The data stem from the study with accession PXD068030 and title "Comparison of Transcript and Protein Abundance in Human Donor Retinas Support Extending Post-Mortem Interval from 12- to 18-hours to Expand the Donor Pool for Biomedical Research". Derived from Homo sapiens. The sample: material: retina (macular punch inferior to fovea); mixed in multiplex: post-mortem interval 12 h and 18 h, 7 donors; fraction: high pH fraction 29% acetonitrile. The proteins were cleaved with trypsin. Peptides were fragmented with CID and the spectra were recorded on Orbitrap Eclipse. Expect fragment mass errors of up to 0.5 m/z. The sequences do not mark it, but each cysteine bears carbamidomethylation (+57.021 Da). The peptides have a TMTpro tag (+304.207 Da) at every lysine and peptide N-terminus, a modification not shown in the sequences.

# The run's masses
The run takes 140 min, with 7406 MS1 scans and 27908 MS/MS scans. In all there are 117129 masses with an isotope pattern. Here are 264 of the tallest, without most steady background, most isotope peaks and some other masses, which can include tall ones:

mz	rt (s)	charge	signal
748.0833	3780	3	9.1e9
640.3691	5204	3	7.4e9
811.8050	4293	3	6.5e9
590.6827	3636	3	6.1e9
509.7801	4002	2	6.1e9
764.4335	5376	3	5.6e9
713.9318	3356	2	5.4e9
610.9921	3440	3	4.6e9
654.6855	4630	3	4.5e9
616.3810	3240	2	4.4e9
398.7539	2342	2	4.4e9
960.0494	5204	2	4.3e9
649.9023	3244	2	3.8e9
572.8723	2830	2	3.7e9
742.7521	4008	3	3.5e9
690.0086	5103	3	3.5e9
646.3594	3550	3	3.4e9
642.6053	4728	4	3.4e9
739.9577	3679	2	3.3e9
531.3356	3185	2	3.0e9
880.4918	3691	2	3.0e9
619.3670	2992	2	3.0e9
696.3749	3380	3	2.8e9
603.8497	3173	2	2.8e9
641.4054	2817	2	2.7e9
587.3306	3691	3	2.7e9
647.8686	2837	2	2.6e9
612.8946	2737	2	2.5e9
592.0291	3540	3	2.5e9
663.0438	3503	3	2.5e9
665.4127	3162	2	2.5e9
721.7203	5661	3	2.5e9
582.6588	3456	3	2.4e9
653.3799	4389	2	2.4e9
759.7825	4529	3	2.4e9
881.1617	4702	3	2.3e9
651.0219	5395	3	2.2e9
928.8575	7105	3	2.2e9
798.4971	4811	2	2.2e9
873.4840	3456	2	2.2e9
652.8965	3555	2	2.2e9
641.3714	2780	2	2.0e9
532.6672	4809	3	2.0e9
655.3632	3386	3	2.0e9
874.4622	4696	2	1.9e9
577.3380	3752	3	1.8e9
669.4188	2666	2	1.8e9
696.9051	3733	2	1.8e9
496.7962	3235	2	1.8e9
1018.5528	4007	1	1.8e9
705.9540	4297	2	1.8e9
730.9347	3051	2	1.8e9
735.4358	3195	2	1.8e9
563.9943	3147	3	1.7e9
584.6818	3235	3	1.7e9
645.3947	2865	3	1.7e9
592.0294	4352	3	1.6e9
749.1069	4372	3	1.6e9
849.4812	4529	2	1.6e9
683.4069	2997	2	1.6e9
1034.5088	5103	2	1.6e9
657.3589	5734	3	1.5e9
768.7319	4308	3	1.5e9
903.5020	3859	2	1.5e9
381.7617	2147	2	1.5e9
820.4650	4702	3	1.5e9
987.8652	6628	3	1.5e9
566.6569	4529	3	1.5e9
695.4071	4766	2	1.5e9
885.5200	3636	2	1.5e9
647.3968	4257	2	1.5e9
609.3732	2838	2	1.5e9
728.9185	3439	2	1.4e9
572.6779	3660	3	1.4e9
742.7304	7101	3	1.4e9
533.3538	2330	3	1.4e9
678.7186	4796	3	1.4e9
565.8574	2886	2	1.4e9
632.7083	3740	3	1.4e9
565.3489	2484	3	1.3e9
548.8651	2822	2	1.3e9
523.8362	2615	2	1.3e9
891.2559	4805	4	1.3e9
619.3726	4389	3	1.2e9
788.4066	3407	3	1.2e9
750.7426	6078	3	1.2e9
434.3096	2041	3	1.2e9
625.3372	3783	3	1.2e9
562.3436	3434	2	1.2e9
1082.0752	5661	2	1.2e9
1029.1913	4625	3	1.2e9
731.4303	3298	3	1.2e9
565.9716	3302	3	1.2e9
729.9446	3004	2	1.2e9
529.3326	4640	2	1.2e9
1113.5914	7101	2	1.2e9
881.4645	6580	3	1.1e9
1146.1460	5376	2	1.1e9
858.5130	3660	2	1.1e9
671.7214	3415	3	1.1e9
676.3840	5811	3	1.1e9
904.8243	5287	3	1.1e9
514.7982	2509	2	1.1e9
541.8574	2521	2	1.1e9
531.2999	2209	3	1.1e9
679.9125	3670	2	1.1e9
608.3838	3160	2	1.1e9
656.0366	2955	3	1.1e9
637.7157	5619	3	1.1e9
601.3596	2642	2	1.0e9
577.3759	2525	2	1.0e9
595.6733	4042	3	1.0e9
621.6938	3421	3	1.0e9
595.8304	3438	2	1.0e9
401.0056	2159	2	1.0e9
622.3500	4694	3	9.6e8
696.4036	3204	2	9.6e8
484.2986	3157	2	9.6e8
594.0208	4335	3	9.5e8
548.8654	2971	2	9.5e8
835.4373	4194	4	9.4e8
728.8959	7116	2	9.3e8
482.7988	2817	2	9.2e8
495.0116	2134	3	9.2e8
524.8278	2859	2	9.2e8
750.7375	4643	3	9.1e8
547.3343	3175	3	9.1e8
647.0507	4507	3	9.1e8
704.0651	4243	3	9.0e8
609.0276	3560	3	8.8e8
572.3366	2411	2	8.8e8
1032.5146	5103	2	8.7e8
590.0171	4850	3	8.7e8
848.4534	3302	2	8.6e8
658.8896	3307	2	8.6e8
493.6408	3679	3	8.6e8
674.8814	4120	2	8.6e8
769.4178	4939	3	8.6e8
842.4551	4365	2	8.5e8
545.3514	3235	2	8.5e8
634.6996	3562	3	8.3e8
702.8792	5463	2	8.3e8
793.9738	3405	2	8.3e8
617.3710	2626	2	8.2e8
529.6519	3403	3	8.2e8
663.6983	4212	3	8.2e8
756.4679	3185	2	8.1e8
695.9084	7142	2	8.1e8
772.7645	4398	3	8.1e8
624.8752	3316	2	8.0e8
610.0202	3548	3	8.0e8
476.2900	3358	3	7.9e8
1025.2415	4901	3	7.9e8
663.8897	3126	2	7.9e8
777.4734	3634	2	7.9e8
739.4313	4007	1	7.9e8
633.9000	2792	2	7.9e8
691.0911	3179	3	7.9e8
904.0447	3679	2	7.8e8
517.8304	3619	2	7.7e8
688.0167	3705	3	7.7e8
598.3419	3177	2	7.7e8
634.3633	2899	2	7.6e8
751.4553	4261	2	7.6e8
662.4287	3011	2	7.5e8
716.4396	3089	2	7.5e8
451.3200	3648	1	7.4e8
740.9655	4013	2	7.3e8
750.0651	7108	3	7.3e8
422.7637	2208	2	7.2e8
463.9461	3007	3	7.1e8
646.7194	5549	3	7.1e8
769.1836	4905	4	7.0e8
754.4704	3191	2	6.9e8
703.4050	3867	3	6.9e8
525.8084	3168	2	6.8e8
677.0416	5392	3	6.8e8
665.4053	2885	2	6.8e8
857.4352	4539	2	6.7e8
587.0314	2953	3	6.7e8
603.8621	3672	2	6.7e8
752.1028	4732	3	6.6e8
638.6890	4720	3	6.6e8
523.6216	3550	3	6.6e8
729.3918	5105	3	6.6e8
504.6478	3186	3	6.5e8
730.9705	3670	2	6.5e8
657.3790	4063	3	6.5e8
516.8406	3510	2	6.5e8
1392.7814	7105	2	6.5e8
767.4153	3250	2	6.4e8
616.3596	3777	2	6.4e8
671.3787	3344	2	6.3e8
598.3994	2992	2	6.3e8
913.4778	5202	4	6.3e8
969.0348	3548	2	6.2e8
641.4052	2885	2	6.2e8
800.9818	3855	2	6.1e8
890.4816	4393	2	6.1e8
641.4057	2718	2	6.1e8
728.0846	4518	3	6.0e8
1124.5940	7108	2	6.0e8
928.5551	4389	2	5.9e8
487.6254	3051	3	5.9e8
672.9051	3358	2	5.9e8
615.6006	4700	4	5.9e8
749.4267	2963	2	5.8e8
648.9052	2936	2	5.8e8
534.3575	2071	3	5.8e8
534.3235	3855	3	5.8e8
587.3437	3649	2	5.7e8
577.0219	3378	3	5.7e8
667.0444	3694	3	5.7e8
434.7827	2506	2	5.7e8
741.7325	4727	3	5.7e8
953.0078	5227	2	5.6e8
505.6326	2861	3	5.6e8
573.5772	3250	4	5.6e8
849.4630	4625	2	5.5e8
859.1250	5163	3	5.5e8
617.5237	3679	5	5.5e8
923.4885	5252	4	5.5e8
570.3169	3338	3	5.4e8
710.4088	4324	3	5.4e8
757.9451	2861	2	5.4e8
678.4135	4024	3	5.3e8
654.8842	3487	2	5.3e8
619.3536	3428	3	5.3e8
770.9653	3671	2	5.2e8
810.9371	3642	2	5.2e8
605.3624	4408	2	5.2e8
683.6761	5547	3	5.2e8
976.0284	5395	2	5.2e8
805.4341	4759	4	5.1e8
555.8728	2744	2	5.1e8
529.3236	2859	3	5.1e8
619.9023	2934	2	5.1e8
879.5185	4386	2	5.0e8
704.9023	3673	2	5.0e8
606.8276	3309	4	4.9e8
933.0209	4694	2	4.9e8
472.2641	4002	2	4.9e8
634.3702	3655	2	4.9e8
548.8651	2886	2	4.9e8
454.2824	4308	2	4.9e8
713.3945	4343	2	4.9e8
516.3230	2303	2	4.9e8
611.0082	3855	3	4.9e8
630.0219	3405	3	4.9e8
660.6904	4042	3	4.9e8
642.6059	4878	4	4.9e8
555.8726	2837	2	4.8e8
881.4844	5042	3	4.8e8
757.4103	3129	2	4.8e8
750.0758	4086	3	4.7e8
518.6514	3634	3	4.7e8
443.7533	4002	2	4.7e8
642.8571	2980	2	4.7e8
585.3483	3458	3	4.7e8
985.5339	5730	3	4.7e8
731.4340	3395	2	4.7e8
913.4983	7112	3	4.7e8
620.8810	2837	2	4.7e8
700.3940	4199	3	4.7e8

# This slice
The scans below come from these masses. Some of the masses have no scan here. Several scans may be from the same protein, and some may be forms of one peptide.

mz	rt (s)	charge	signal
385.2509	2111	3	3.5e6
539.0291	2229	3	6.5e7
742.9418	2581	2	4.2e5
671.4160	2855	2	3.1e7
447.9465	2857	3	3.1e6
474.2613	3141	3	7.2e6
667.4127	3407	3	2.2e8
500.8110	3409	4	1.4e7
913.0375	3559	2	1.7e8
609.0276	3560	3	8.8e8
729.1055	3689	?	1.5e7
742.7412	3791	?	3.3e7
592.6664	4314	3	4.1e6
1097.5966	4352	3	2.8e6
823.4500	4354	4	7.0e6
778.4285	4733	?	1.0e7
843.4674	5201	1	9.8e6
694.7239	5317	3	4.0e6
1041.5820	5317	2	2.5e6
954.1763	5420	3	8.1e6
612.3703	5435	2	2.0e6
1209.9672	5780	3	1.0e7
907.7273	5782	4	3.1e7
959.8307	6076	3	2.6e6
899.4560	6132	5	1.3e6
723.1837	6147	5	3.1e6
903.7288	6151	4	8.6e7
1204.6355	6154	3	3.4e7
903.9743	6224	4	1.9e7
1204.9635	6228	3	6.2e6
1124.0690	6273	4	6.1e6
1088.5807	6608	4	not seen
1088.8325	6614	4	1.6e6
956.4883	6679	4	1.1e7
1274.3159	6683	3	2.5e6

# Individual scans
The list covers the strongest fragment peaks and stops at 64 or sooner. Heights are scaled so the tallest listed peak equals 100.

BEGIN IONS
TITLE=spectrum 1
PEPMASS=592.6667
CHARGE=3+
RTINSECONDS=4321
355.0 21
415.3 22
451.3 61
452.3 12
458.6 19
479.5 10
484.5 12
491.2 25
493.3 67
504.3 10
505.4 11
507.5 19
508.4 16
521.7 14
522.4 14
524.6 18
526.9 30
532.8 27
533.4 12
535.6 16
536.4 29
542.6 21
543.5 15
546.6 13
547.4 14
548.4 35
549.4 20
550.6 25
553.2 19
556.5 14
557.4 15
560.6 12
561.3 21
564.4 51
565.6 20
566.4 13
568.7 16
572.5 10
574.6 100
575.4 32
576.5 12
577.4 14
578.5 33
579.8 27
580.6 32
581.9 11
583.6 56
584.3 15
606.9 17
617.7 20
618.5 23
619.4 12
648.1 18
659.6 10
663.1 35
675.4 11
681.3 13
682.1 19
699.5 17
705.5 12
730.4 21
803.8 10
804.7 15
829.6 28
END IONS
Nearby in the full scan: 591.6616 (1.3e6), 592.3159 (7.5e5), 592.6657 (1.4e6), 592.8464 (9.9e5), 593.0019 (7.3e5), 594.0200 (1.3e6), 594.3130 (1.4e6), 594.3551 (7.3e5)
Marked peaks: 451.3 is y1 +K; 564.4 is y2 +L; 536.4 is y6(2+); 533.4 is b2 +LD; 705.5 is b4 +AT; 491.2 is b6(2+) +EF; 526.9 is b7(2+) +A; 606.9 is b8(2+) +C; 452.3 is y1 isotope; 565.6 is y2 isotope
Putative peptide: LDATEFACLK
Estimated confidence: tentative, 40%
Alternatives: something unlisted [tentative, 60%]
Source protein: Nuclear receptor subfamily 2 group E member 1 (NR2E1, Q9Y466), if the peptide is right

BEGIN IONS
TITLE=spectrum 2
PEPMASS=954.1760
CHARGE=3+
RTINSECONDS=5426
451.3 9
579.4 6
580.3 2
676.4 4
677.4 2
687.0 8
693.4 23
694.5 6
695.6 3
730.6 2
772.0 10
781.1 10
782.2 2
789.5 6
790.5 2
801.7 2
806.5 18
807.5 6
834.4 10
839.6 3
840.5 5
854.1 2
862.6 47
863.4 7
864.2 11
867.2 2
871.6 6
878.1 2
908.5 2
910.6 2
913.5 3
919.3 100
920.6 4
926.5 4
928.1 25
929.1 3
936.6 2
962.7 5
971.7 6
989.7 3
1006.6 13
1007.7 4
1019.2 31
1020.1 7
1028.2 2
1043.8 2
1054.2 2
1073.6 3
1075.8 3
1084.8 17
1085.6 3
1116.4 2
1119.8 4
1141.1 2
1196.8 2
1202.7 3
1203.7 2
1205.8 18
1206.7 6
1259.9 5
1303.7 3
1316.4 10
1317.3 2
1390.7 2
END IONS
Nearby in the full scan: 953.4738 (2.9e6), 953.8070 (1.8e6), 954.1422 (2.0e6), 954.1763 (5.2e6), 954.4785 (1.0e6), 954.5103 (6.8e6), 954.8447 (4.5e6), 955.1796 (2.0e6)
Marked peaks: 451.3 is y1 +K; 579.4 is y2 +Q; 693.4 is y3 +N; 806.5 is y4 +L; 1006.6 is y6 +SI; 1119.8 is y7 +I; 926.5 is b5; 1073.6 is b6 +F; 1202.7 is b7 +E; 1303.7 is b8 +T; 1390.7 is b9 +S; 871.6 is b12(2+) +STY; 928.1 is b13(2+) +I; 971.7 is b14(2+) +S; 1084.8 is b16(2+) +IL; 1205.8 is b18(2+) +NQ; 676.4 is y3-17; 781.1 is b11-18(2+); 862.6 is b12-18(2+); 919.3 is b13-18(2+); 1019.2 is b15-18(2+); 580.3 is y2 isotope; 677.4 is y3-17 isotope; 694.5 is y3 isotope; 807.5 is y4 isotope; 1007.7 is y6 isotope; 1203.7 is b7 isotope
Putative peptide: LYESEFETSSTYISILNQK
Estimated confidence: firm, 99%
Alternatives: n/a
Source protein: DmX-like protein 2 (DMXL2, Q8TDJ6)

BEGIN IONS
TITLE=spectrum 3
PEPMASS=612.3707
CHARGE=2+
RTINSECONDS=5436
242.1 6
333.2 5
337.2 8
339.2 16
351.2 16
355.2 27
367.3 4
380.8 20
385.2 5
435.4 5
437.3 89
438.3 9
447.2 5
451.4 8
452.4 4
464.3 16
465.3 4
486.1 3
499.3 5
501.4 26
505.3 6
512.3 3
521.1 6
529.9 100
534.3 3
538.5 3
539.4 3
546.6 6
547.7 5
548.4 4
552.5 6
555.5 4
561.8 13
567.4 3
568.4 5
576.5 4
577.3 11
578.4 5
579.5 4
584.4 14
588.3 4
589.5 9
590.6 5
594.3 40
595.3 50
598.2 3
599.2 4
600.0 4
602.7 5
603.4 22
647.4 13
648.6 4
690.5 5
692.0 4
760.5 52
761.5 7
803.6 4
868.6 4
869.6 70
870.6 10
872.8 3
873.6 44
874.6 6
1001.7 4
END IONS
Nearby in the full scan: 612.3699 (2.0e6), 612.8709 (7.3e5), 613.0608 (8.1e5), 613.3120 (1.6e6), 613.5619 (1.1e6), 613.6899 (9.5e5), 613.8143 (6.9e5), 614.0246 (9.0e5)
Marked peaks: 351.2 is y3 +QGF; 464.3 is y4 +L; 577.3 is y5 +L; 690.5 is y6 +L; 534.3 is b3 +TGA; 647.4 is b4 +L; 760.5 is b5 +L; 873.6 is b6 +L; 1001.7 is b7 +Q; 333.2 is y3-18; 447.2 is y4-17; 435.4 is a2; 603.4 is precursor-18(2+); 465.3 is y4 isotope; 578.4 is y5 isotope; 648.6 is b4 isotope; 874.6 is b6 isotope
Putative peptide: TGALLLQGF
Estimated confidence: firm, 99%
Alternatives: n/a
Source protein: Apoptosis regulator BAX (BAX, Q07812)

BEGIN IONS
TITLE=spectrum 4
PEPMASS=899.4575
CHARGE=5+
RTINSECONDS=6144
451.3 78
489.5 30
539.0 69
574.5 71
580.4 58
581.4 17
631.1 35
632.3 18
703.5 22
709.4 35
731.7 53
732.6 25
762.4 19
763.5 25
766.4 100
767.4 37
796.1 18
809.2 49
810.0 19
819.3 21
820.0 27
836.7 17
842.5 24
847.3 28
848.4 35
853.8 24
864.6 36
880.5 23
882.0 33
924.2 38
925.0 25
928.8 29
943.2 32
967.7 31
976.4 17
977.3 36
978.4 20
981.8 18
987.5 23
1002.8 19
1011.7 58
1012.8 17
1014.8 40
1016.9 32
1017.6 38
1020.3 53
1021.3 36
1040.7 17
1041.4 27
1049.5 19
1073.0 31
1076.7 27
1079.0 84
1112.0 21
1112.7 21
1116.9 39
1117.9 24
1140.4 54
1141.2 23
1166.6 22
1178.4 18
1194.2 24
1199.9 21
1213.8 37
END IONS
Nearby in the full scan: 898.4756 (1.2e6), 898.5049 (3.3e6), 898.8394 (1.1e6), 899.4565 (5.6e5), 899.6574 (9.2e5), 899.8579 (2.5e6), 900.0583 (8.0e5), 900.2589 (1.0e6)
Marked peaks: 451.3 is y1 +K; 580.4 is y2 +E; 709.4 is y3 +E; 766.4 is y4 +G; 819.3 is y19(3+); 848.4 is y20(3+) +S; 924.2 is y22(3+) +DL; 1011.7 is y24(3+) +FD; 1040.7 is y25(3+) +S; 703.5 is b4; 1076.7 is b8; 581.4 is y2 isotope; 767.4 is y4 isotope
Putative peptide: LTLACGGVALNSFDDLSPDCLGHAGLVYEYTLGEEK
Estimated confidence: good, 90%
Alternatives: n/a
Source protein: T-complex protein 1 subunit zeta (CCT6A, P40227)

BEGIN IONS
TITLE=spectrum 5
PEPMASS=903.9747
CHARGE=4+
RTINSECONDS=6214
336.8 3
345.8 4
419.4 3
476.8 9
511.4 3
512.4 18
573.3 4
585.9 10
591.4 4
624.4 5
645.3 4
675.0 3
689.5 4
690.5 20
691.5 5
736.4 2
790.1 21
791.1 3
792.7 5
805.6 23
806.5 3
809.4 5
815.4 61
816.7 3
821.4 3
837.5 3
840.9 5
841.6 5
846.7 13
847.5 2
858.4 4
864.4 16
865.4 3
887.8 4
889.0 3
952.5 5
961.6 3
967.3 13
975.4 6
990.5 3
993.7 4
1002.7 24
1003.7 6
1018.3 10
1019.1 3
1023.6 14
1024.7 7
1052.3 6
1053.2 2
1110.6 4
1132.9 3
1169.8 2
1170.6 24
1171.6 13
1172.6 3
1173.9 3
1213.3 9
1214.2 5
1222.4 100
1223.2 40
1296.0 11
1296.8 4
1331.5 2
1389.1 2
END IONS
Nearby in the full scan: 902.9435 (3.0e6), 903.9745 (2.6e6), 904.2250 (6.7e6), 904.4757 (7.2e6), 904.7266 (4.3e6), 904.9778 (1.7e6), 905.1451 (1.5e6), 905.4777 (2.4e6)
Marked peaks: 419.4 is y3 +LMR; 645.3 is y5 +PE; 1110.6 is y10; 624.4 is y11(2+) +H; 675.0 is y12(2+) +T; 790.1 is y14(2+) +N[Deamidated]D; 846.7 is y15(2+) +L; 967.3 is y17(2+) +IQ; 1002.7 is y18(2+) +A; 1052.3 is y19(2+) +V; 1173.9 is y21(2+) +DQ; 1222.4 is y22(2+) +P; 815.4 is y22(3+); 1296.0 is y23(2+) +F; 864.4 is y23(3+); 591.4 is b4; 690.5 is b5 +V; 837.5 is b6 +F; 952.5 is b7 +D; 476.8 is b7(2+); 1023.6 is b8 +A; 512.4 is b8(2+); 1170.6 is b9 +F; 585.9 is b9(2+); 805.6 is b13(2+); 961.6 is b16(2+) +AIQ; 1018.3 is b17(2+) +L; 1213.3 is y22-18(2+); 573.3 is b4-18; 691.5 is b5 isotope; 1024.7 is b8 isotope; 1171.6 is b9 isotope
Putative peptide: GAGTVFDAFPDQVAIQLN[Deamidated]DTHPALAIPELMR
Estimated confidence: good, 90%
Alternatives: n/a
Source protein: Glycogen phosphorylase, liver form (PYGL, P06737)

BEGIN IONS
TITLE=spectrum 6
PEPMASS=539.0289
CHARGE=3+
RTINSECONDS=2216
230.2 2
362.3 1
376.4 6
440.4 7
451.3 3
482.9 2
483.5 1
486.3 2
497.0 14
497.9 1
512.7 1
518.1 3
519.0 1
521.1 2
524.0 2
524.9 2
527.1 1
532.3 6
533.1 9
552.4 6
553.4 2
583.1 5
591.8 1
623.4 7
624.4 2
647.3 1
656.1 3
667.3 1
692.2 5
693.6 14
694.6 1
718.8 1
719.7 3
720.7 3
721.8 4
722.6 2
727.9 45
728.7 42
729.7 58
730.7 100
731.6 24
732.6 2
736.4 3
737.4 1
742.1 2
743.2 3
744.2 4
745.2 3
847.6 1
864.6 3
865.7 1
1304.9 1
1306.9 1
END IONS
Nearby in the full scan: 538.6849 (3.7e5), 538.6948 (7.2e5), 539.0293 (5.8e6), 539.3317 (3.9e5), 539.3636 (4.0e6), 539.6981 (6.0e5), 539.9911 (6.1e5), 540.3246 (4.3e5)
Marked peaks: 451.3 is y1 +K; 552.4 is y2 +T; 623.4 is y3 +A; 736.4 is y4 +L; 497.0 is b4(2+); 532.3 is b5(2+) +A; 583.1 is b6(2+) +T; 533.1 is precursor-18(3+); 553.4 is y2 isotope; 624.4 is y3 isotope
Putative peptide: KAALATK
Estimated confidence: good, 85%
Alternatives: something unlisted [speculative, 15%]
Source protein: Pseudouridylate synthase TRUB1 (TRUB1, Q8WWH5)

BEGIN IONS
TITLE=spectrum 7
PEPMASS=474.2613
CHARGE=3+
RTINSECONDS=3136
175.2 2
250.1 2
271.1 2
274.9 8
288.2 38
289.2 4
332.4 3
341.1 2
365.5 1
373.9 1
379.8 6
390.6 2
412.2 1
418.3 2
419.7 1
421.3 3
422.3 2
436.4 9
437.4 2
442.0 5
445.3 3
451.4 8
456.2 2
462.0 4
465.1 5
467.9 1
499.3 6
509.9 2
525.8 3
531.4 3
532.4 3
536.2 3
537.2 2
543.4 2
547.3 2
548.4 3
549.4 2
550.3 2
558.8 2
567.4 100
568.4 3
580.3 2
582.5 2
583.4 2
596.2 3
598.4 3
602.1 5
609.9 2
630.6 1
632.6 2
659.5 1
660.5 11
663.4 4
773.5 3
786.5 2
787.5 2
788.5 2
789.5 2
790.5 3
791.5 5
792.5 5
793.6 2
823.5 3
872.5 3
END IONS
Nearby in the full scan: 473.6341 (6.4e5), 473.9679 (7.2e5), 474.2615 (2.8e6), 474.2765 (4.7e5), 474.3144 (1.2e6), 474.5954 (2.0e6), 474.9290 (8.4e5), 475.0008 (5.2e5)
Marked peaks: 288.2 is y2 +IR; 550.3 is y4 +FD; 663.4 is y5 +I; 332.4 is y5(2+); 823.5 is y6 +C; 462.0 is y7(2+) +V; 499.3 is b2 +GH; 598.4 is b3 +V; 379.8 is b4(2+) +C; 436.4 is b5(2+) +I; 567.4 is b7(2+) +FD
Putative peptide: GHVCIFDIR
Estimated confidence: firm, 99%
Alternatives: n/a
Source protein: DmX-like protein 2 (DMXL2, Q8TDJ6)

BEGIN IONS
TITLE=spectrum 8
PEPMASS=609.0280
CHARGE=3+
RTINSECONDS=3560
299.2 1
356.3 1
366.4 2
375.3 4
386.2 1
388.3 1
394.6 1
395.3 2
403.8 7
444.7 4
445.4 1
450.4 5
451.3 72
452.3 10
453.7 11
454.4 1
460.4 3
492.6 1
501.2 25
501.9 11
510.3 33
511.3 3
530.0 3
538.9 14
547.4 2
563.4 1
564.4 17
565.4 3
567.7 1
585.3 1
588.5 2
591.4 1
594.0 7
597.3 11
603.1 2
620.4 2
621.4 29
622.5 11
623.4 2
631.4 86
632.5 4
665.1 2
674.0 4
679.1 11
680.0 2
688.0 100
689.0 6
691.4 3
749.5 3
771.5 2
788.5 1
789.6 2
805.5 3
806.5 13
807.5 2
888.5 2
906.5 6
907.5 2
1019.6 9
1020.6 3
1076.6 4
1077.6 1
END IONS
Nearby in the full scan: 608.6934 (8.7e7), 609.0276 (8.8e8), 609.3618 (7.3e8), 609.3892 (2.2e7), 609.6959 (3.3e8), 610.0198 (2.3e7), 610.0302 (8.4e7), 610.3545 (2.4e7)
Marked peaks: 451.3 is y1 +K; 564.4 is y2 +L; 621.4 is y3 +G; 749.5 is y4 +Q; 375.3 is y4(2+); 806.5 is y5 +G; 403.8 is y5(2+); 460.4 is y6(2+) +L; 691.4 is b4; 805.5 is b5 +N; 906.5 is b6 +T; 453.7 is b6(2+); 1019.6 is b7 +L; 510.3 is b7(2+); 1076.6 is b8 +G; 538.9 is b8(2+); 631.4 is b10(2+) +QG; 688.0 is b11(2+) +L; 501.2 is b7-18(2+); 594.0 is b9-18(2+); 679.1 is b11-18(2+); 452.3 is y1 isotope; 565.4 is y2 isotope; 622.5 is y3 isotope; 807.5 is y5 isotope; 907.5 is b6 isotope; 1077.6 is b8 isotope
Putative peptide: GSLENTLGQGLK
Estimated confidence: firm, 99%
Alternatives: n/a
Source protein: Peripherin-2 (PRPH2, P23942)

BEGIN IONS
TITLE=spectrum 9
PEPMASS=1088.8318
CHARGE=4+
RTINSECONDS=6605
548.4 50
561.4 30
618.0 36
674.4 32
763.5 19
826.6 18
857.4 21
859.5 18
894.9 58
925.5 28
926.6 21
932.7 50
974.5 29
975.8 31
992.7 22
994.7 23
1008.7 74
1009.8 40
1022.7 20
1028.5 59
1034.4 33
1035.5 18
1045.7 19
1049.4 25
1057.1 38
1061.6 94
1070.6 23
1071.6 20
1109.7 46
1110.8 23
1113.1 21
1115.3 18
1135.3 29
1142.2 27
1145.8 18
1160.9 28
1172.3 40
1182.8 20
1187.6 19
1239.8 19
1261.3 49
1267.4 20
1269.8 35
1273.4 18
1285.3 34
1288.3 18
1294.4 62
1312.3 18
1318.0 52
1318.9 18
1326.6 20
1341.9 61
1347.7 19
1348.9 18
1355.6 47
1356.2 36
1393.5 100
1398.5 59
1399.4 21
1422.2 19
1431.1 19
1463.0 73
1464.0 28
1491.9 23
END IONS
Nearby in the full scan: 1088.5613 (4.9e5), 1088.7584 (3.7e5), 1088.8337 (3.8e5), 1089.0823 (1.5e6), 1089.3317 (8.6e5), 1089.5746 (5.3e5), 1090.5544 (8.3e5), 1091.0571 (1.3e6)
Marked peaks: 1008.7 is y9; 1109.7 is y10 +T; 1269.8 is y11 +C; 1318.0 is y23(2+); 1431.1 is y25(2+) +PE; 925.5 is b5; 1022.7 is b6 +P; 1347.7 is b9 +VLL; 1491.9 is b11 +SG; 1172.3 is b18(2+); 1285.3 is b20(2+) +PE; 1341.9 is b21(2+) +L; 1398.5 is b22(2+) +L; 1463.0 is b23(2+) +E; 1273.4 is y22-18(2+); 926.6 is b5 isotope; 1009.8 is y9 isotope; 1110.8 is y10 isotope; 1348.9 is b9 isotope
Putative peptide: YEDVNPVLLSGPEAPWRDPELLEGTCTPVQLVALIR as its M+1 isotope
Estimated confidence: good, 90%
Alternatives: n/a
Source protein: Multiple inositol polyphosphate phosphatase 1 (MINPP1, Q9UNW1)

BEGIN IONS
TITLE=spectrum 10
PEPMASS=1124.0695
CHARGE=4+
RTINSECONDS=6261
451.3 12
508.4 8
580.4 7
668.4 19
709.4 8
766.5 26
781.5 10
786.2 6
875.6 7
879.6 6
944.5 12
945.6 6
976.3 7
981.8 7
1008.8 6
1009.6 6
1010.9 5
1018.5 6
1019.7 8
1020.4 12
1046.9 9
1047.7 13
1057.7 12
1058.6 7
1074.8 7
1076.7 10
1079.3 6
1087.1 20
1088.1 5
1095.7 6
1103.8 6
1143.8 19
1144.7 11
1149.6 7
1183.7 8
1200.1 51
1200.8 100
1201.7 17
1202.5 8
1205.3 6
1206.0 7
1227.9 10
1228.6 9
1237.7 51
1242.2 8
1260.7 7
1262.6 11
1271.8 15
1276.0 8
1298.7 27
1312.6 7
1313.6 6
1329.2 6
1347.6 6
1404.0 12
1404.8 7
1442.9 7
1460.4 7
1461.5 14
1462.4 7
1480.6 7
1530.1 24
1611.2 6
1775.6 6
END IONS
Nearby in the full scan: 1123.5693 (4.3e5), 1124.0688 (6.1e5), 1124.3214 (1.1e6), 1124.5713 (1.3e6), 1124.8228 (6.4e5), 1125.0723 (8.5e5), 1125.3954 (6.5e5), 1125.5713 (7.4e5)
The same neutral mass as scan 4, in a different charge state, but 2 min later. Shared peaks include scan 4's b8, y1, y2, y3 and y4.
Marked peaks: 451.3 is y1 +K; 580.4 is y2 +E; 709.4 is y3 +E; 766.5 is y4 +G; 879.6 is y5 +L; 1143.8 is y7 +YT; 1227.9 is y19(2+); 1271.8 is y20(2+) +S; 1076.7 is b8; 1260.7 is b10 +AL; 1480.6 is b26(2+); 1530.1 is b27(2+) +V; 1262.6 is b21(2+) or y20-18(2+); 1144.7 is y7 isotope
Putative peptide: LTLACGGVALNSFDDLSPDCLGHAGLVYEYTLGEEK
Estimated confidence: good, 90%
Alternatives: n/a
Source protein: T-complex protein 1 subunit zeta (CCT6A, P40227)

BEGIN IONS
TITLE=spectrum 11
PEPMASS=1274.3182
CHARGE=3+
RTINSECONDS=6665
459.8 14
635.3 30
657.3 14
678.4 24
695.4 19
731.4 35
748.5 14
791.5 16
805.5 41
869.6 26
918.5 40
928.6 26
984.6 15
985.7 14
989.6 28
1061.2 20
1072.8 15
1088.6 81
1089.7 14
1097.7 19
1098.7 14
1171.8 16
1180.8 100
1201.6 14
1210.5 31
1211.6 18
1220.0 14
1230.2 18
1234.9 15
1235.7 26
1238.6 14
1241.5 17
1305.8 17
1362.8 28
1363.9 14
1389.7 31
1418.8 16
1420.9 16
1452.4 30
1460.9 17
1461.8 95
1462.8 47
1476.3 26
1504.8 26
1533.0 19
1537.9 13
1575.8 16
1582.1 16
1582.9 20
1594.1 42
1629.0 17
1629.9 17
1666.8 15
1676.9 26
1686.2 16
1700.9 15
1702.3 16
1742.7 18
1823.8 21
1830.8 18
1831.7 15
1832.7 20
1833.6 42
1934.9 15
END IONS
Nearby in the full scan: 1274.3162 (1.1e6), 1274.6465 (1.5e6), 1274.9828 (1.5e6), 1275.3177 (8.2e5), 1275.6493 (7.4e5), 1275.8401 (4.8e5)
Marked peaks: 678.4 is y5; 791.5 is y6 +I; 928.6 is y7 +H; 1201.6 is y9 +LC; 1389.7 is y11 +ST; 695.4 is y11(2+); 1504.8 is y12 +D; 1575.8 is y13 +A; 1676.9 is y14 +T; 1934.9 is y16 +EE; 1061.2 is y18(2+) +SV; 1180.8 is y21(2+) +PAA; 1230.2 is y22(2+) +V; 1452.4 is y26(2+); 1594.1 is y29(2+) +LGI; 635.3 is b4; 748.5 is b5 +L; 805.5 is b6 +G; 918.5 is b7 +I; 459.8 is b7(2+); 989.6 is b8 +A; 1362.8 is b11 +VCN; 1461.8 is b12 +V; 1700.9 is b15 +PAA; 1629.0 is b29(2+); 1686.2 is b30(2+) +N; 1742.7 is b31(2+) +L; 1171.8 is y21-18(2+); 731.4 is y19(3+) or b12(2+); 1088.6 is b9 or y8; 1363.9 is b11 isotope; 1462.8 is b12 isotope
Putative peptide: SAGDLGIAVCNVPAASVEETADSTLCHILNLYR
Estimated confidence: good, 90%
Alternatives: n/a
Source protein: C-terminal-binding protein 1 (CTBP1, Q13363)

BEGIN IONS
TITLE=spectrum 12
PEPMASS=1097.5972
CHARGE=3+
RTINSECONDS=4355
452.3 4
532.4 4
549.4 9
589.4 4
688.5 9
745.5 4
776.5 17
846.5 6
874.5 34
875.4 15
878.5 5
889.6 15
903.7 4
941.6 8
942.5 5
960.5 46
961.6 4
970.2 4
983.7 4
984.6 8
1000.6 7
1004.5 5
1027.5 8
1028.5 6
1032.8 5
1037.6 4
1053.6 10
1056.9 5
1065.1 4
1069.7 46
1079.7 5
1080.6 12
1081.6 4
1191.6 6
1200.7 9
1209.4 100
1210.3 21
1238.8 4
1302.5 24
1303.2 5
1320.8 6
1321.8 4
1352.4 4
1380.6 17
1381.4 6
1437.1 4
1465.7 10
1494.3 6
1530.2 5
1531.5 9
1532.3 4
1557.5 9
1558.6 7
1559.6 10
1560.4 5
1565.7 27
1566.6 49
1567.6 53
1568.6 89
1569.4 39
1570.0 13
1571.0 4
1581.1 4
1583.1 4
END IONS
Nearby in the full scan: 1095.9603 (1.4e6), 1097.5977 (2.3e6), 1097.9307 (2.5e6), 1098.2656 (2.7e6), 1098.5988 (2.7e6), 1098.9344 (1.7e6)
Marked peaks: 903.7 is y8; 452.3 is y8(2+); 1000.6 is y9 +P; 549.4 is y10(2+) +P; 941.6 is y19(2+); 970.2 is y20(2+) +G; 1027.5 is y22(2+) +GG; 1209.4 is y26(2+); 1302.5 is y28(2+) +GE; 1380.6 is y30(2+) +GV; 1437.1 is y31(2+) +L; 1465.7 is y32(2+) +G; 532.4 is b3 +GGL; 589.4 is b4 +G; 688.5 is b5 +V; 745.5 is b6 +G; 874.5 is b7 +E; 1238.8 is b11; 1079.7 is y10-18; 1080.6 is y10-17; 875.4 is b7 isotope; 1081.6 is y10-17 isotope
Putative peptide: GGLGVGEPGPLGGGGSGGPQMGLPPPPPALRPR
Estimated confidence: firm, 99%
Alternatives: n/a
Source protein: PDZ domain-containing protein GIPC1 (GIPC1, O14908)

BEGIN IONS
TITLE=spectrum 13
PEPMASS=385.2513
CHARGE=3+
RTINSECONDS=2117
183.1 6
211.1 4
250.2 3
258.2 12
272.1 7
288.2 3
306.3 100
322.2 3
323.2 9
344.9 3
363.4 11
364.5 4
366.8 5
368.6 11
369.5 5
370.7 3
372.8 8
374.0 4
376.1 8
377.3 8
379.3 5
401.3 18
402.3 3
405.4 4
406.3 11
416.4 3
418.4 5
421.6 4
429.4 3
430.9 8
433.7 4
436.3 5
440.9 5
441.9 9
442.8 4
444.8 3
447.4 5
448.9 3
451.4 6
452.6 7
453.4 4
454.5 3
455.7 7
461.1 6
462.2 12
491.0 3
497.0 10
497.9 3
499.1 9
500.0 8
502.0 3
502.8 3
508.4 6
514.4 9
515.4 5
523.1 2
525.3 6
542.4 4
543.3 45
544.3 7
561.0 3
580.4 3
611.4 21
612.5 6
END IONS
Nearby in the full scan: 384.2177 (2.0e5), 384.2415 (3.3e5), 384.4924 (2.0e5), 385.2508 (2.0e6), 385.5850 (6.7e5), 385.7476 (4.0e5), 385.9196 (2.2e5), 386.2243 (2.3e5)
Marked peaks: 288.2 is y2 +IR; 401.3 is y3 +L; 514.4 is y4 +L; 611.4 is y5 +P; 306.3 is y5(2+); 406.3 is b1 +T; 543.3 is b2 +H; 377.3 is b4(2+) +PL; 402.3 is y3 isotope; 544.3 is b2 isotope
Putative peptide: THPLLIR
Estimated confidence: tentative, 45%
Alternatives: THPLLLR [tentative, 45%]
Mass alone cannot separate the I and L versions.
Source protein: DmX-like protein 2 (DMXL2, Q8TDJ6) (or a close relative)

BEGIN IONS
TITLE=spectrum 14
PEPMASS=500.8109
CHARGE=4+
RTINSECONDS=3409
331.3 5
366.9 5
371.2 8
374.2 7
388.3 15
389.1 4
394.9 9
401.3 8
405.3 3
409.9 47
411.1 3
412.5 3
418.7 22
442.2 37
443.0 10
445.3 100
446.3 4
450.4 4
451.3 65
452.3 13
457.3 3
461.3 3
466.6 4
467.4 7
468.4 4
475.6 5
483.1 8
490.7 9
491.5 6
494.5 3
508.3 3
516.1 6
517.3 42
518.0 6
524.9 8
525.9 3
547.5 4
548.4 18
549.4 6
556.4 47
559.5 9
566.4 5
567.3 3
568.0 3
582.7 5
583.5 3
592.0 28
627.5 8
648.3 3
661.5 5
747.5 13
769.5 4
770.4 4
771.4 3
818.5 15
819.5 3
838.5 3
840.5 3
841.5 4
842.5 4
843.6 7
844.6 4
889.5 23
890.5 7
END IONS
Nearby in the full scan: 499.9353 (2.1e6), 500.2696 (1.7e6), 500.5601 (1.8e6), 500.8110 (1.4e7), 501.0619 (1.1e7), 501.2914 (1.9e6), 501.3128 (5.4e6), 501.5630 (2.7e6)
Marked peaks: 451.3 is y1 +K; 442.2 is y2(2+) +K; 556.4 is y4(2+) +LD; 592.0 is y5(2+) +A; 394.9 is y5(3+); 627.5 is y6(2+) +A; 418.7 is y6(3+); 648.3 is b3 +IDD; 747.5 is b4 +V; 818.5 is b5 +A; 409.9 is b5(2+); 889.5 is b6 +A; 445.3 is b6(2+); 559.5 is b8(2+) +LD; 452.3 is y1 isotope; 819.5 is b5 isotope; 890.5 is b6 isotope
Putative peptide: IDDVAALDKK
Estimated confidence: firm, 99%
Alternatives: n/a
Source protein: Glycogen phosphorylase, liver form (PYGL, P06737)

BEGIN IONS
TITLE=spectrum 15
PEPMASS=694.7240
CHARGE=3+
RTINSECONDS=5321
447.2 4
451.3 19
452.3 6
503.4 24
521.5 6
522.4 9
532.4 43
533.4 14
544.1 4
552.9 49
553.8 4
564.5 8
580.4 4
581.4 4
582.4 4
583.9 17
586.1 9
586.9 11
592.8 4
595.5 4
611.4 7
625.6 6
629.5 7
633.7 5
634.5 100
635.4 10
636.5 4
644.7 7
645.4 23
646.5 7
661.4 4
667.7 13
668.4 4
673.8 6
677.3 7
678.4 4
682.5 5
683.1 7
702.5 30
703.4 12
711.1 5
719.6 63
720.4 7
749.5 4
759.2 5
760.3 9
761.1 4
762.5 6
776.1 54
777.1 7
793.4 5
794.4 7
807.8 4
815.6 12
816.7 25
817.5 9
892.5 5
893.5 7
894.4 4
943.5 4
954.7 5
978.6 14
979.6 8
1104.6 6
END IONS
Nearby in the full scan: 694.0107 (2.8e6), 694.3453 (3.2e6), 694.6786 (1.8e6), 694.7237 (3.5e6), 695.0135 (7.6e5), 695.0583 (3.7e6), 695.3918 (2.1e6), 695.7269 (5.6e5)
Marked peaks: 532.4 is y4; 645.4 is y5 +L; 702.5 is y6 +G; 815.6 is y7 +L; 978.6 is y8 +Y; 762.5 is b4; 503.4 is b6(2+) +NE; 1104.6 is b7 +V; 552.9 is b7(2+); 634.5 is b8(2+) +Y; 719.6 is b10(2+) +LG; 776.1 is b11(2+) +L; 533.4 is y4 isotope; 646.5 is y5 isotope; 703.4 is y6 isotope; 979.6 is y8 isotope
Putative peptide: ETVQNEVYLGLPIFR
Estimated confidence: firm, 99%
Alternatives: n/a
Source protein: Splicing factor YJU2 (YJU2, Q9BW85)

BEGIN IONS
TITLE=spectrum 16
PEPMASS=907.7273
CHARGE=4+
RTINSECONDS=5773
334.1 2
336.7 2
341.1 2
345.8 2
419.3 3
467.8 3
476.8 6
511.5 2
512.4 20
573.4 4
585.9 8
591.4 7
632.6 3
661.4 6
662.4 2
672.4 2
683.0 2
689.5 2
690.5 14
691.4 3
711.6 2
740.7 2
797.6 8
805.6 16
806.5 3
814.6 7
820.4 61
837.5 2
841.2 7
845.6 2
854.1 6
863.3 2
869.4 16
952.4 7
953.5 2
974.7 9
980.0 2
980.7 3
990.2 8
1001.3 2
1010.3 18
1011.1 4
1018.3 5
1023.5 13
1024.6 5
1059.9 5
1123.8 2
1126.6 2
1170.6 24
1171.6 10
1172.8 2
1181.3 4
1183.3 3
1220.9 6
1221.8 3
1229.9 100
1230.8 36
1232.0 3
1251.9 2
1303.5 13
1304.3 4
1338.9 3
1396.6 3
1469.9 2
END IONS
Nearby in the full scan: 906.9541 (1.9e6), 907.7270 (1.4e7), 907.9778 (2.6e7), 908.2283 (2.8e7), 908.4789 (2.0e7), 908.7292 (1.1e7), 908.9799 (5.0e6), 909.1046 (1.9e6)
Relative to scan 5, this peptide measures about 15.01 Da heavier. Shared peaks include scan 5's b5, b6, b8, b8(2+), b9, b9(2+), b13(2+) and b17(2+). Shifted by that mass, divided by the ion's charge: that scan's y14(2+) to 797.6, y15(2+) to 854.1, y17(2+) to 974.7, y18(2+) to 1010.3, y21(2+) to 1181.3.
Marked peaks: 661.4 is y5; 632.6 is y11(2+); 797.6 is y14(2+) +NDT; 854.1 is y15(2+) +L; 974.7 is y17(2+) +IQ; 1010.3 is y18(2+) +A; 1181.3 is y21(2+) +DQV; 1229.9 is y22(2+) +P; 820.4 is y22(3+); 1303.5 is y23(2+) +F; 869.4 is y23(3+); 1338.9 is y24(2+) +A; 591.4 is b4; 690.5 is b5 +V; 837.5 is b6 +F; 1023.5 is b8 +DA; 512.4 is b8(2+); 1170.6 is b9 +F; 585.9 is b9(2+); 805.6 is b13(2+); 1018.3 is b17(2+); 1183.3 is b20(2+) +NDT; 573.4 is b4-18; 691.4 is b5 isotope; 1024.6 is b8 isotope; 1171.6 is b9 isotope
Putative peptide: GAGTVFDAFPDQVAIQLNDTHPALAIPELM[Oxidation]R
Estimated confidence: firm, 99%
Alternatives: n/a
Source protein: Glycogen phosphorylase, liver form (PYGL, P06737)

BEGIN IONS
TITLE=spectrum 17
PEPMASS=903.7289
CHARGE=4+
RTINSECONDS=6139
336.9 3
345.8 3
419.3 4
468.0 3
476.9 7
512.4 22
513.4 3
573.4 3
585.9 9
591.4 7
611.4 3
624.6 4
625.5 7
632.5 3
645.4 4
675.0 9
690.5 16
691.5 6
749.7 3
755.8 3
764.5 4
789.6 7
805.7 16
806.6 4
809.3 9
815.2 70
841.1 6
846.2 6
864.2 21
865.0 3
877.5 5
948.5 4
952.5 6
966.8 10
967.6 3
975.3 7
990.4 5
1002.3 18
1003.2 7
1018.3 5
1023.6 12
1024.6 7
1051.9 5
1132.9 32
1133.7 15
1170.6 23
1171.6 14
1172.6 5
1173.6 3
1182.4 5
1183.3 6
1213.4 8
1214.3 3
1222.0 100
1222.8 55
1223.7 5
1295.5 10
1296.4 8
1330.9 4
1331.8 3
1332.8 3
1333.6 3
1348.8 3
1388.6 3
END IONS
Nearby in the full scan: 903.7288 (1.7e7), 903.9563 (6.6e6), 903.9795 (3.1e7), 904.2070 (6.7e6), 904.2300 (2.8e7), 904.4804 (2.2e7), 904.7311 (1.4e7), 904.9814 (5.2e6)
Relative to scan 5, this peptide measures about 0.98 Da lighter. The peaks in common include scan 5's y5, y12(2+), y17(2+), y18(2+), y19(2+), y22(2+), y22(3+) and y23(3+).
Marked peaks: 419.3 is y3 +LMR; 645.4 is y5 +PE; 1348.8 is y12; 675.0 is y12(2+); 846.2 is y15(2+) +LND; 966.8 is y17(2+) +IQ; 1002.3 is y18(2+) +A; 1051.9 is y19(2+) +V; 1222.0 is y22(2+) +PDQ; 815.2 is y22(3+); 1295.5 is y23(2+) +F; 864.2 is y23(3+); 591.4 is b4; 690.5 is b5 +V; 952.5 is b7 +FD; 1023.6 is b8 +A; 512.4 is b8(2+); 1170.6 is b9 +F; 585.9 is b9(2+); 805.7 is b13(2+); 1018.3 is b17(2+); 1132.9 is b19(2+) +ND; 1183.3 is b20(2+) +T; 573.4 is b4-18; 691.5 is b5 isotope; 1024.6 is b8 isotope; 1171.6 is b9 isotope
Putative peptide: GAGTVFDAFPDQVAIQLNDTHPALAIPELMR
Estimated confidence: firm, 99%
Alternatives: n/a
Source protein: Glycogen phosphorylase, liver form (PYGL, P06737)

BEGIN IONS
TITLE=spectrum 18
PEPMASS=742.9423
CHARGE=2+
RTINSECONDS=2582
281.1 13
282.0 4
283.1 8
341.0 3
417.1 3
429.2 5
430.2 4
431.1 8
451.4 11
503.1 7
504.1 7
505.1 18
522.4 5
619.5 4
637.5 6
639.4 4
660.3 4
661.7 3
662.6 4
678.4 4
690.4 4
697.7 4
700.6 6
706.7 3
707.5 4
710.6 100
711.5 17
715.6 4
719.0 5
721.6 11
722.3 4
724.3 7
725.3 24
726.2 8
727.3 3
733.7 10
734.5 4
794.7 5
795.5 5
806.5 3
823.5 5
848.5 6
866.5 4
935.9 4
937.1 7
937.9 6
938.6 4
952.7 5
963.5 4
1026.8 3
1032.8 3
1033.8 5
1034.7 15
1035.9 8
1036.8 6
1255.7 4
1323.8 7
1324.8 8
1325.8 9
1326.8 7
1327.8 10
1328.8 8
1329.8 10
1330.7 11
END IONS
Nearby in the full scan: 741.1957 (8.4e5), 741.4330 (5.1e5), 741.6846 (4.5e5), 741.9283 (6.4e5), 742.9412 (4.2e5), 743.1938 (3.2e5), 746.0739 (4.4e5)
Marked peaks: 451.4 is y1 +K; 522.4 is y2 +A; 866.5 is y5 +ACL; 619.5 is b3 +SVQ; 690.4 is b4 +A; 963.5 is b6 +CL; 1034.7 is b7 +A; 848.5 is y5-18; 733.7 is precursor-18(2+); 1035.9 is b7 isotope
Putative peptide: SVQACLAK
Estimated confidence: good, 90%
Alternatives: n/a
Source protein: DmX-like protein 2 (DMXL2, Q8TDJ6)

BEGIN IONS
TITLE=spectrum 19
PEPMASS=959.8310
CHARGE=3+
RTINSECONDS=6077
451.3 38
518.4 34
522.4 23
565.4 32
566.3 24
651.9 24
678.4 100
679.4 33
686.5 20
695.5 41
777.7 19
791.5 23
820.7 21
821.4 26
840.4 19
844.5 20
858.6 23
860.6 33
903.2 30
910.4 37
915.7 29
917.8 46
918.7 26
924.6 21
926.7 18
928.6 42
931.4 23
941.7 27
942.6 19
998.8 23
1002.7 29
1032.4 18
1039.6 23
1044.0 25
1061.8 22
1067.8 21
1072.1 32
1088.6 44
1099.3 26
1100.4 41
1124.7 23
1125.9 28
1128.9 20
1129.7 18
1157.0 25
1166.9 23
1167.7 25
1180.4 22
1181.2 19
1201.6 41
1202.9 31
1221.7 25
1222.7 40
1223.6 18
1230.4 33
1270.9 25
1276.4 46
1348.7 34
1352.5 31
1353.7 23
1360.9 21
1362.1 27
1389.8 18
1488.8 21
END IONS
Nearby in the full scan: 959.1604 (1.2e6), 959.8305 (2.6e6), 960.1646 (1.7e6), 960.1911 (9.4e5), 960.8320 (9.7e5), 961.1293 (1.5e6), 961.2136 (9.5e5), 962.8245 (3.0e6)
Compared with scan 11, this peptide measures about 943.46 Da lighter. Shared peaks include scan 11's y5, y6, y7, y11, y11(2+) and y22(2+). Shifted by that mass, divided by the ion's charge: that scan's b12 to 518.4 (b2 here), b29(2+) to 1157.0 (b19(2+) here), b31(2+) to 1270.9 (b21(2+) here).
Marked peaks: 451.3 is y3 +LYR; 565.4 is y4 +N; 678.4 is y5 +L; 791.5 is y6 +I; 928.6 is y7 +H; 1088.6 is y8 +C; 1389.8 is y11 +STL; 695.5 is y11(2+); 903.2 is y15(2+); 1230.4 is y22(2+); 820.7 is y22(3+); 518.4 is b2 +NV; 686.5 is b4 +PA; 844.5 is b6 +AS; 1488.8 is b12; 1044.0 is b17(2+); 1100.4 is b18(2+) +I; 1157.0 is b19(2+) +L; 1270.9 is b21(2+) +NL; 1352.5 is b22(2+) +Y; 651.9 is y10(2+) or b10(2+); 1201.6 is y9 or b9; 679.4 is y5 isotope
Putative peptide: NVPAASVEETADSTLCHILNLYR
Estimated confidence: firm, 99%
Alternatives: n/a
Source protein: C-terminal-binding protein 1 (CTBP1, Q13363)

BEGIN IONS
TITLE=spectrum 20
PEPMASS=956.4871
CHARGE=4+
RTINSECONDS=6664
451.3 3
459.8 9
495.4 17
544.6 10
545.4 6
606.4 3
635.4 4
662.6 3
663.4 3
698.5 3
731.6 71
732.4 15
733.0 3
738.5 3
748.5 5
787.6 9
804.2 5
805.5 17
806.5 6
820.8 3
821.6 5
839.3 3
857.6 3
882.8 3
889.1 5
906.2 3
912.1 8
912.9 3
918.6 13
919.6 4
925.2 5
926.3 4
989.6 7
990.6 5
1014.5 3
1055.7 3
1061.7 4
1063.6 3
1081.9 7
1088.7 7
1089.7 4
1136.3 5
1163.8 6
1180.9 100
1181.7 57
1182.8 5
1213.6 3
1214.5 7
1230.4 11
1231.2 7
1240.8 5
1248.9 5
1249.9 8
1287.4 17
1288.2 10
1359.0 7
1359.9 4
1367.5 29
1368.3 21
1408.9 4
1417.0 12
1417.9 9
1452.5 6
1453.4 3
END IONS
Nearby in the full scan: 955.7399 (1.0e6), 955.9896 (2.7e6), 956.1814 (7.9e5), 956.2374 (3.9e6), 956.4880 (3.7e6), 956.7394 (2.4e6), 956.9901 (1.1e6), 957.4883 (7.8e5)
Marked peaks: 451.3 is y3 +LYR; 1061.7 is y18(2+); 1180.9 is y21(2+) +PAA; 1287.4 is y23(2+) +NV; 912.1 is y24(3+) +C; 1417.0 is y25(2+) +V; 635.4 is b4; 748.5 is b5 +L; 805.5 is b6 +G; 918.6 is b7 +I; 459.8 is b7(2+); 989.6 is b8 +A; 495.4 is b8(2+); 1088.7 is b9 +V; 731.6 is b12(2+) or y19(3+); 787.6 is b6-18 or y21(3+); 1367.5 is b25(2+) or y24(2+); 806.5 is b6 isotope; 919.6 is b7 isotope; 990.6 is b8 isotope
Putative peptide: SAGDLGIAVCNVPAASVEETADSTLCHILN[Deamidated]LYR as its M+1 isotope
Estimated confidence: tentative, 60%
Alternatives: SAGDLGIAVCNVPAASVEETADSTLCHILNLYR as its M+2 isotope [speculative, 30%]
Either deamidation, or the instrument picked a heavier isotope.
Source protein: C-terminal-binding protein 1 (CTBP1, Q13363)

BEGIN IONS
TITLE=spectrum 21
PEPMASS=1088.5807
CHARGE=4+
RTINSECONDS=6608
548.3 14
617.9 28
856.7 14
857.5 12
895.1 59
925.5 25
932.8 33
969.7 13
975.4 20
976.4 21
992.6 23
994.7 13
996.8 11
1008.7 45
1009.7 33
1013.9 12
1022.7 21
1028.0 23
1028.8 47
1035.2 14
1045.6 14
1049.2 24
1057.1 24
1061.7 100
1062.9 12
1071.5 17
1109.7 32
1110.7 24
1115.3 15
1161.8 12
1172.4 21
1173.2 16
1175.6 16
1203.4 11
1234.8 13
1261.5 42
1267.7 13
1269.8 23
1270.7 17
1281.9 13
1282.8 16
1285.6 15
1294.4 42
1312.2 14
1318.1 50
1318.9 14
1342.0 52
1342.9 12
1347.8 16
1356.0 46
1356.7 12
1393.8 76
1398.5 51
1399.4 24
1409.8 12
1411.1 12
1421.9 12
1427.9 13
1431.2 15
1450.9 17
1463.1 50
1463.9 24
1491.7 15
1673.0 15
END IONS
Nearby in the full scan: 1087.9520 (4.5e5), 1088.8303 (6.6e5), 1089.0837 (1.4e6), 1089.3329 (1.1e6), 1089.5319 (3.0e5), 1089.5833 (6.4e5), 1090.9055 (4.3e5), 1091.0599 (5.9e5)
Marked peaks: 1008.7 is y9; 1109.7 is y10 +T; 1269.8 is y11 +C; 1427.9 is y13 +GT; 1318.1 is y23(2+); 1431.2 is y25(2+) +PE; 925.5 is b5; 1022.7 is b6 +P; 1234.8 is b8 +VL; 1347.8 is b9 +L; 1172.4 is b18(2+); 1285.6 is b20(2+) +PE; 1342.0 is b21(2+) +L; 1398.5 is b22(2+) +L; 1463.1 is b23(2+) +E; 1409.8 is y13-18; 1421.9 is y25-18(2+); 1491.7 is b11 or b24(2+); 1009.7 is y9 isotope; 1110.7 is y10 isotope; 1270.7 is y11 isotope
Putative peptide: YEDVNPVLLSGPEAPWRDPELLEGTCTPVQLVALIR
Estimated confidence: good, 90%
Alternatives: n/a
Source protein: Multiple inositol polyphosphate phosphatase 1 (MINPP1, Q9UNW1)

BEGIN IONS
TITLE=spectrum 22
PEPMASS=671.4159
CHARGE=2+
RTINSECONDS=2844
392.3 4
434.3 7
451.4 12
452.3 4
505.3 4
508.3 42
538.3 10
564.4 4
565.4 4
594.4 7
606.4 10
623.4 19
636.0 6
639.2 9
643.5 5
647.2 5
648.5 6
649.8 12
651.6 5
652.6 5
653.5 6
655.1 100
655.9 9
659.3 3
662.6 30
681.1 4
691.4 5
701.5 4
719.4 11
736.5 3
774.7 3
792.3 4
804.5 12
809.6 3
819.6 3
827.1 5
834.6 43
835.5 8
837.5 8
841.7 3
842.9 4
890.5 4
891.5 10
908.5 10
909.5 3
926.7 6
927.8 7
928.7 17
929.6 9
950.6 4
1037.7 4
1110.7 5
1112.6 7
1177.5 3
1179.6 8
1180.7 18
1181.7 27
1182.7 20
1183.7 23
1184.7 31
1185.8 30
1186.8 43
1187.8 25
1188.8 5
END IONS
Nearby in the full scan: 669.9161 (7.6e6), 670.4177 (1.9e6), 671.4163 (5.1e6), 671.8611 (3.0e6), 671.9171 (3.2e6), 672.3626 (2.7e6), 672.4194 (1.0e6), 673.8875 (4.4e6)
Marked peaks: 451.4 is y1 +K; 538.3 is y2 +S; 651.6 is y3 +L; 950.6 is y6 +DAL; 392.3 is b1 +S; 691.4 is b4 +DAL; 804.5 is b5 +L; 891.5 is b6 +S; 434.3 is y1-17; 662.6 is precursor-18(2+); 452.3 is y1 isotope
Putative peptide: SDALLSK
Estimated confidence: good, 85%
Alternatives: something unlisted [speculative, 15%]
Source protein: DmX-like protein 2 (DMXL2, Q8TDJ6)

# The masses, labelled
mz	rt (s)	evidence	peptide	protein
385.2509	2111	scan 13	THPLLIR (I or L uncertain)	DMXL2 (or a close relative)
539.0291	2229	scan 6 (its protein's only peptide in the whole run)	KAALATK	TRUB1 (rests on one peptide)
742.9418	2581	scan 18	SVQACLAK	DMXL2
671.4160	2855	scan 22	SDALLSK	DMXL2
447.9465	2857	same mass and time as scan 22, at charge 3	SDALLSK	DMXL2
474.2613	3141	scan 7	GHVCIFDIR	DMXL2
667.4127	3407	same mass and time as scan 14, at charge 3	IDDVAALDKK	PYGL
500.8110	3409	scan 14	IDDVAALDKK	PYGL
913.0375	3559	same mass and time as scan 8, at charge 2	GSLENTLGQGLK	PRPH2
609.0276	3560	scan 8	GSLENTLGQGLK	PRPH2
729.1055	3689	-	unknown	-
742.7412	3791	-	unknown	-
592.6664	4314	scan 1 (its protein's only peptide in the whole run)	LDATEFACLK (only a guess)	NR2E1, if the peptide is right (rests on one peptide)
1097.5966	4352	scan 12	GGLGVGEPGPLGGGGSGGPQMGLPPPPPALRPR	GIPC1
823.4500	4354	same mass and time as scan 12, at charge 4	GGLGVGEPGPLGGGGSGGPQMGLPPPPPALRPR	GIPC1
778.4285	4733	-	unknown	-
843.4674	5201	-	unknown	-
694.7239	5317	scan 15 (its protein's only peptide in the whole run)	ETVQNEVYLGLPIFR	YJU2 (rests on one peptide)
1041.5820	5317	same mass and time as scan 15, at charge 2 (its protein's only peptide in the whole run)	ETVQNEVYLGLPIFR	YJU2 (rests on one peptide)
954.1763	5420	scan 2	LYESEFETSSTYISILNQK	DMXL2
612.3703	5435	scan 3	TGALLLQGF	BAX
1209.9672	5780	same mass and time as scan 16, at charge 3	GAGTVFDAFPDQVAIQLNDTHPALAIPELM[Oxidation]R	PYGL
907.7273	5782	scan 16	GAGTVFDAFPDQVAIQLNDTHPALAIPELM[Oxidation]R	PYGL
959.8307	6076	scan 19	NVPAASVEETADSTLCHILNLYR	CTBP1
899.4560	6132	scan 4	LTLACGGVALNSFDDLSPDCLGHAGLVYEYTLGEEK	CCT6A
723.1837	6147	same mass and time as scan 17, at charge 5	GAGTVFDAFPDQVAIQLNDTHPALAIPELMR	PYGL
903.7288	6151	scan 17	GAGTVFDAFPDQVAIQLNDTHPALAIPELMR	PYGL
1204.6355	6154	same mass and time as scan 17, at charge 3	GAGTVFDAFPDQVAIQLNDTHPALAIPELMR	PYGL
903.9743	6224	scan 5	GAGTVFDAFPDQVAIQLN[Deamidated]DTHPALAIPELMR	PYGL
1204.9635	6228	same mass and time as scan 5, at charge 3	GAGTVFDAFPDQVAIQLN[Deamidated]DTHPALAIPELMR	PYGL
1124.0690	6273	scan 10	LTLACGGVALNSFDDLSPDCLGHAGLVYEYTLGEEK	CCT6A
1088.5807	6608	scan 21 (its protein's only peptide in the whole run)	YEDVNPVLLSGPEAPWRDPELLEGTCTPVQLVALIR	MINPP1 (rests on one peptide)
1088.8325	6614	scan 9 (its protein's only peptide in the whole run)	YEDVNPVLLSGPEAPWRDPELLEGTCTPVQLVALIR as its M+1 isotope	MINPP1 (rests on one peptide)
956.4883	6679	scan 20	SAGDLGIAVCNVPAASVEETADSTLCHILN[Deamidated]LYR as its M+1 isotope (uncertain)	CTBP1
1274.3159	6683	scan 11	SAGDLGIAVCNVPAASVEETADSTLCHILNLYR	CTBP1

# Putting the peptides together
- Scans 2, 7, 13, 18 and 22: 5 peptides of DmX-like protein 2 (DMXL2, Q8TDJ6). These scans cover residues 916-923, 1151-1157, 1757-1775, 1846-1852 and 2922-2930 of its 3036 residues. 1 of the peptides could also come from a close relative.
- Scans 5, 14, 16 and 17: 2 peptides of Glycogen phosphorylase, liver form (PYGL, P06737). These scans cover residues 322-352 and 716-725 of its 847 residues.
- Scans 11, 19 and 20: 2 peptides of C-terminal-binding protein 1 (CTBP1, Q13363). These scans cover residues 109-141 of its 440 residues.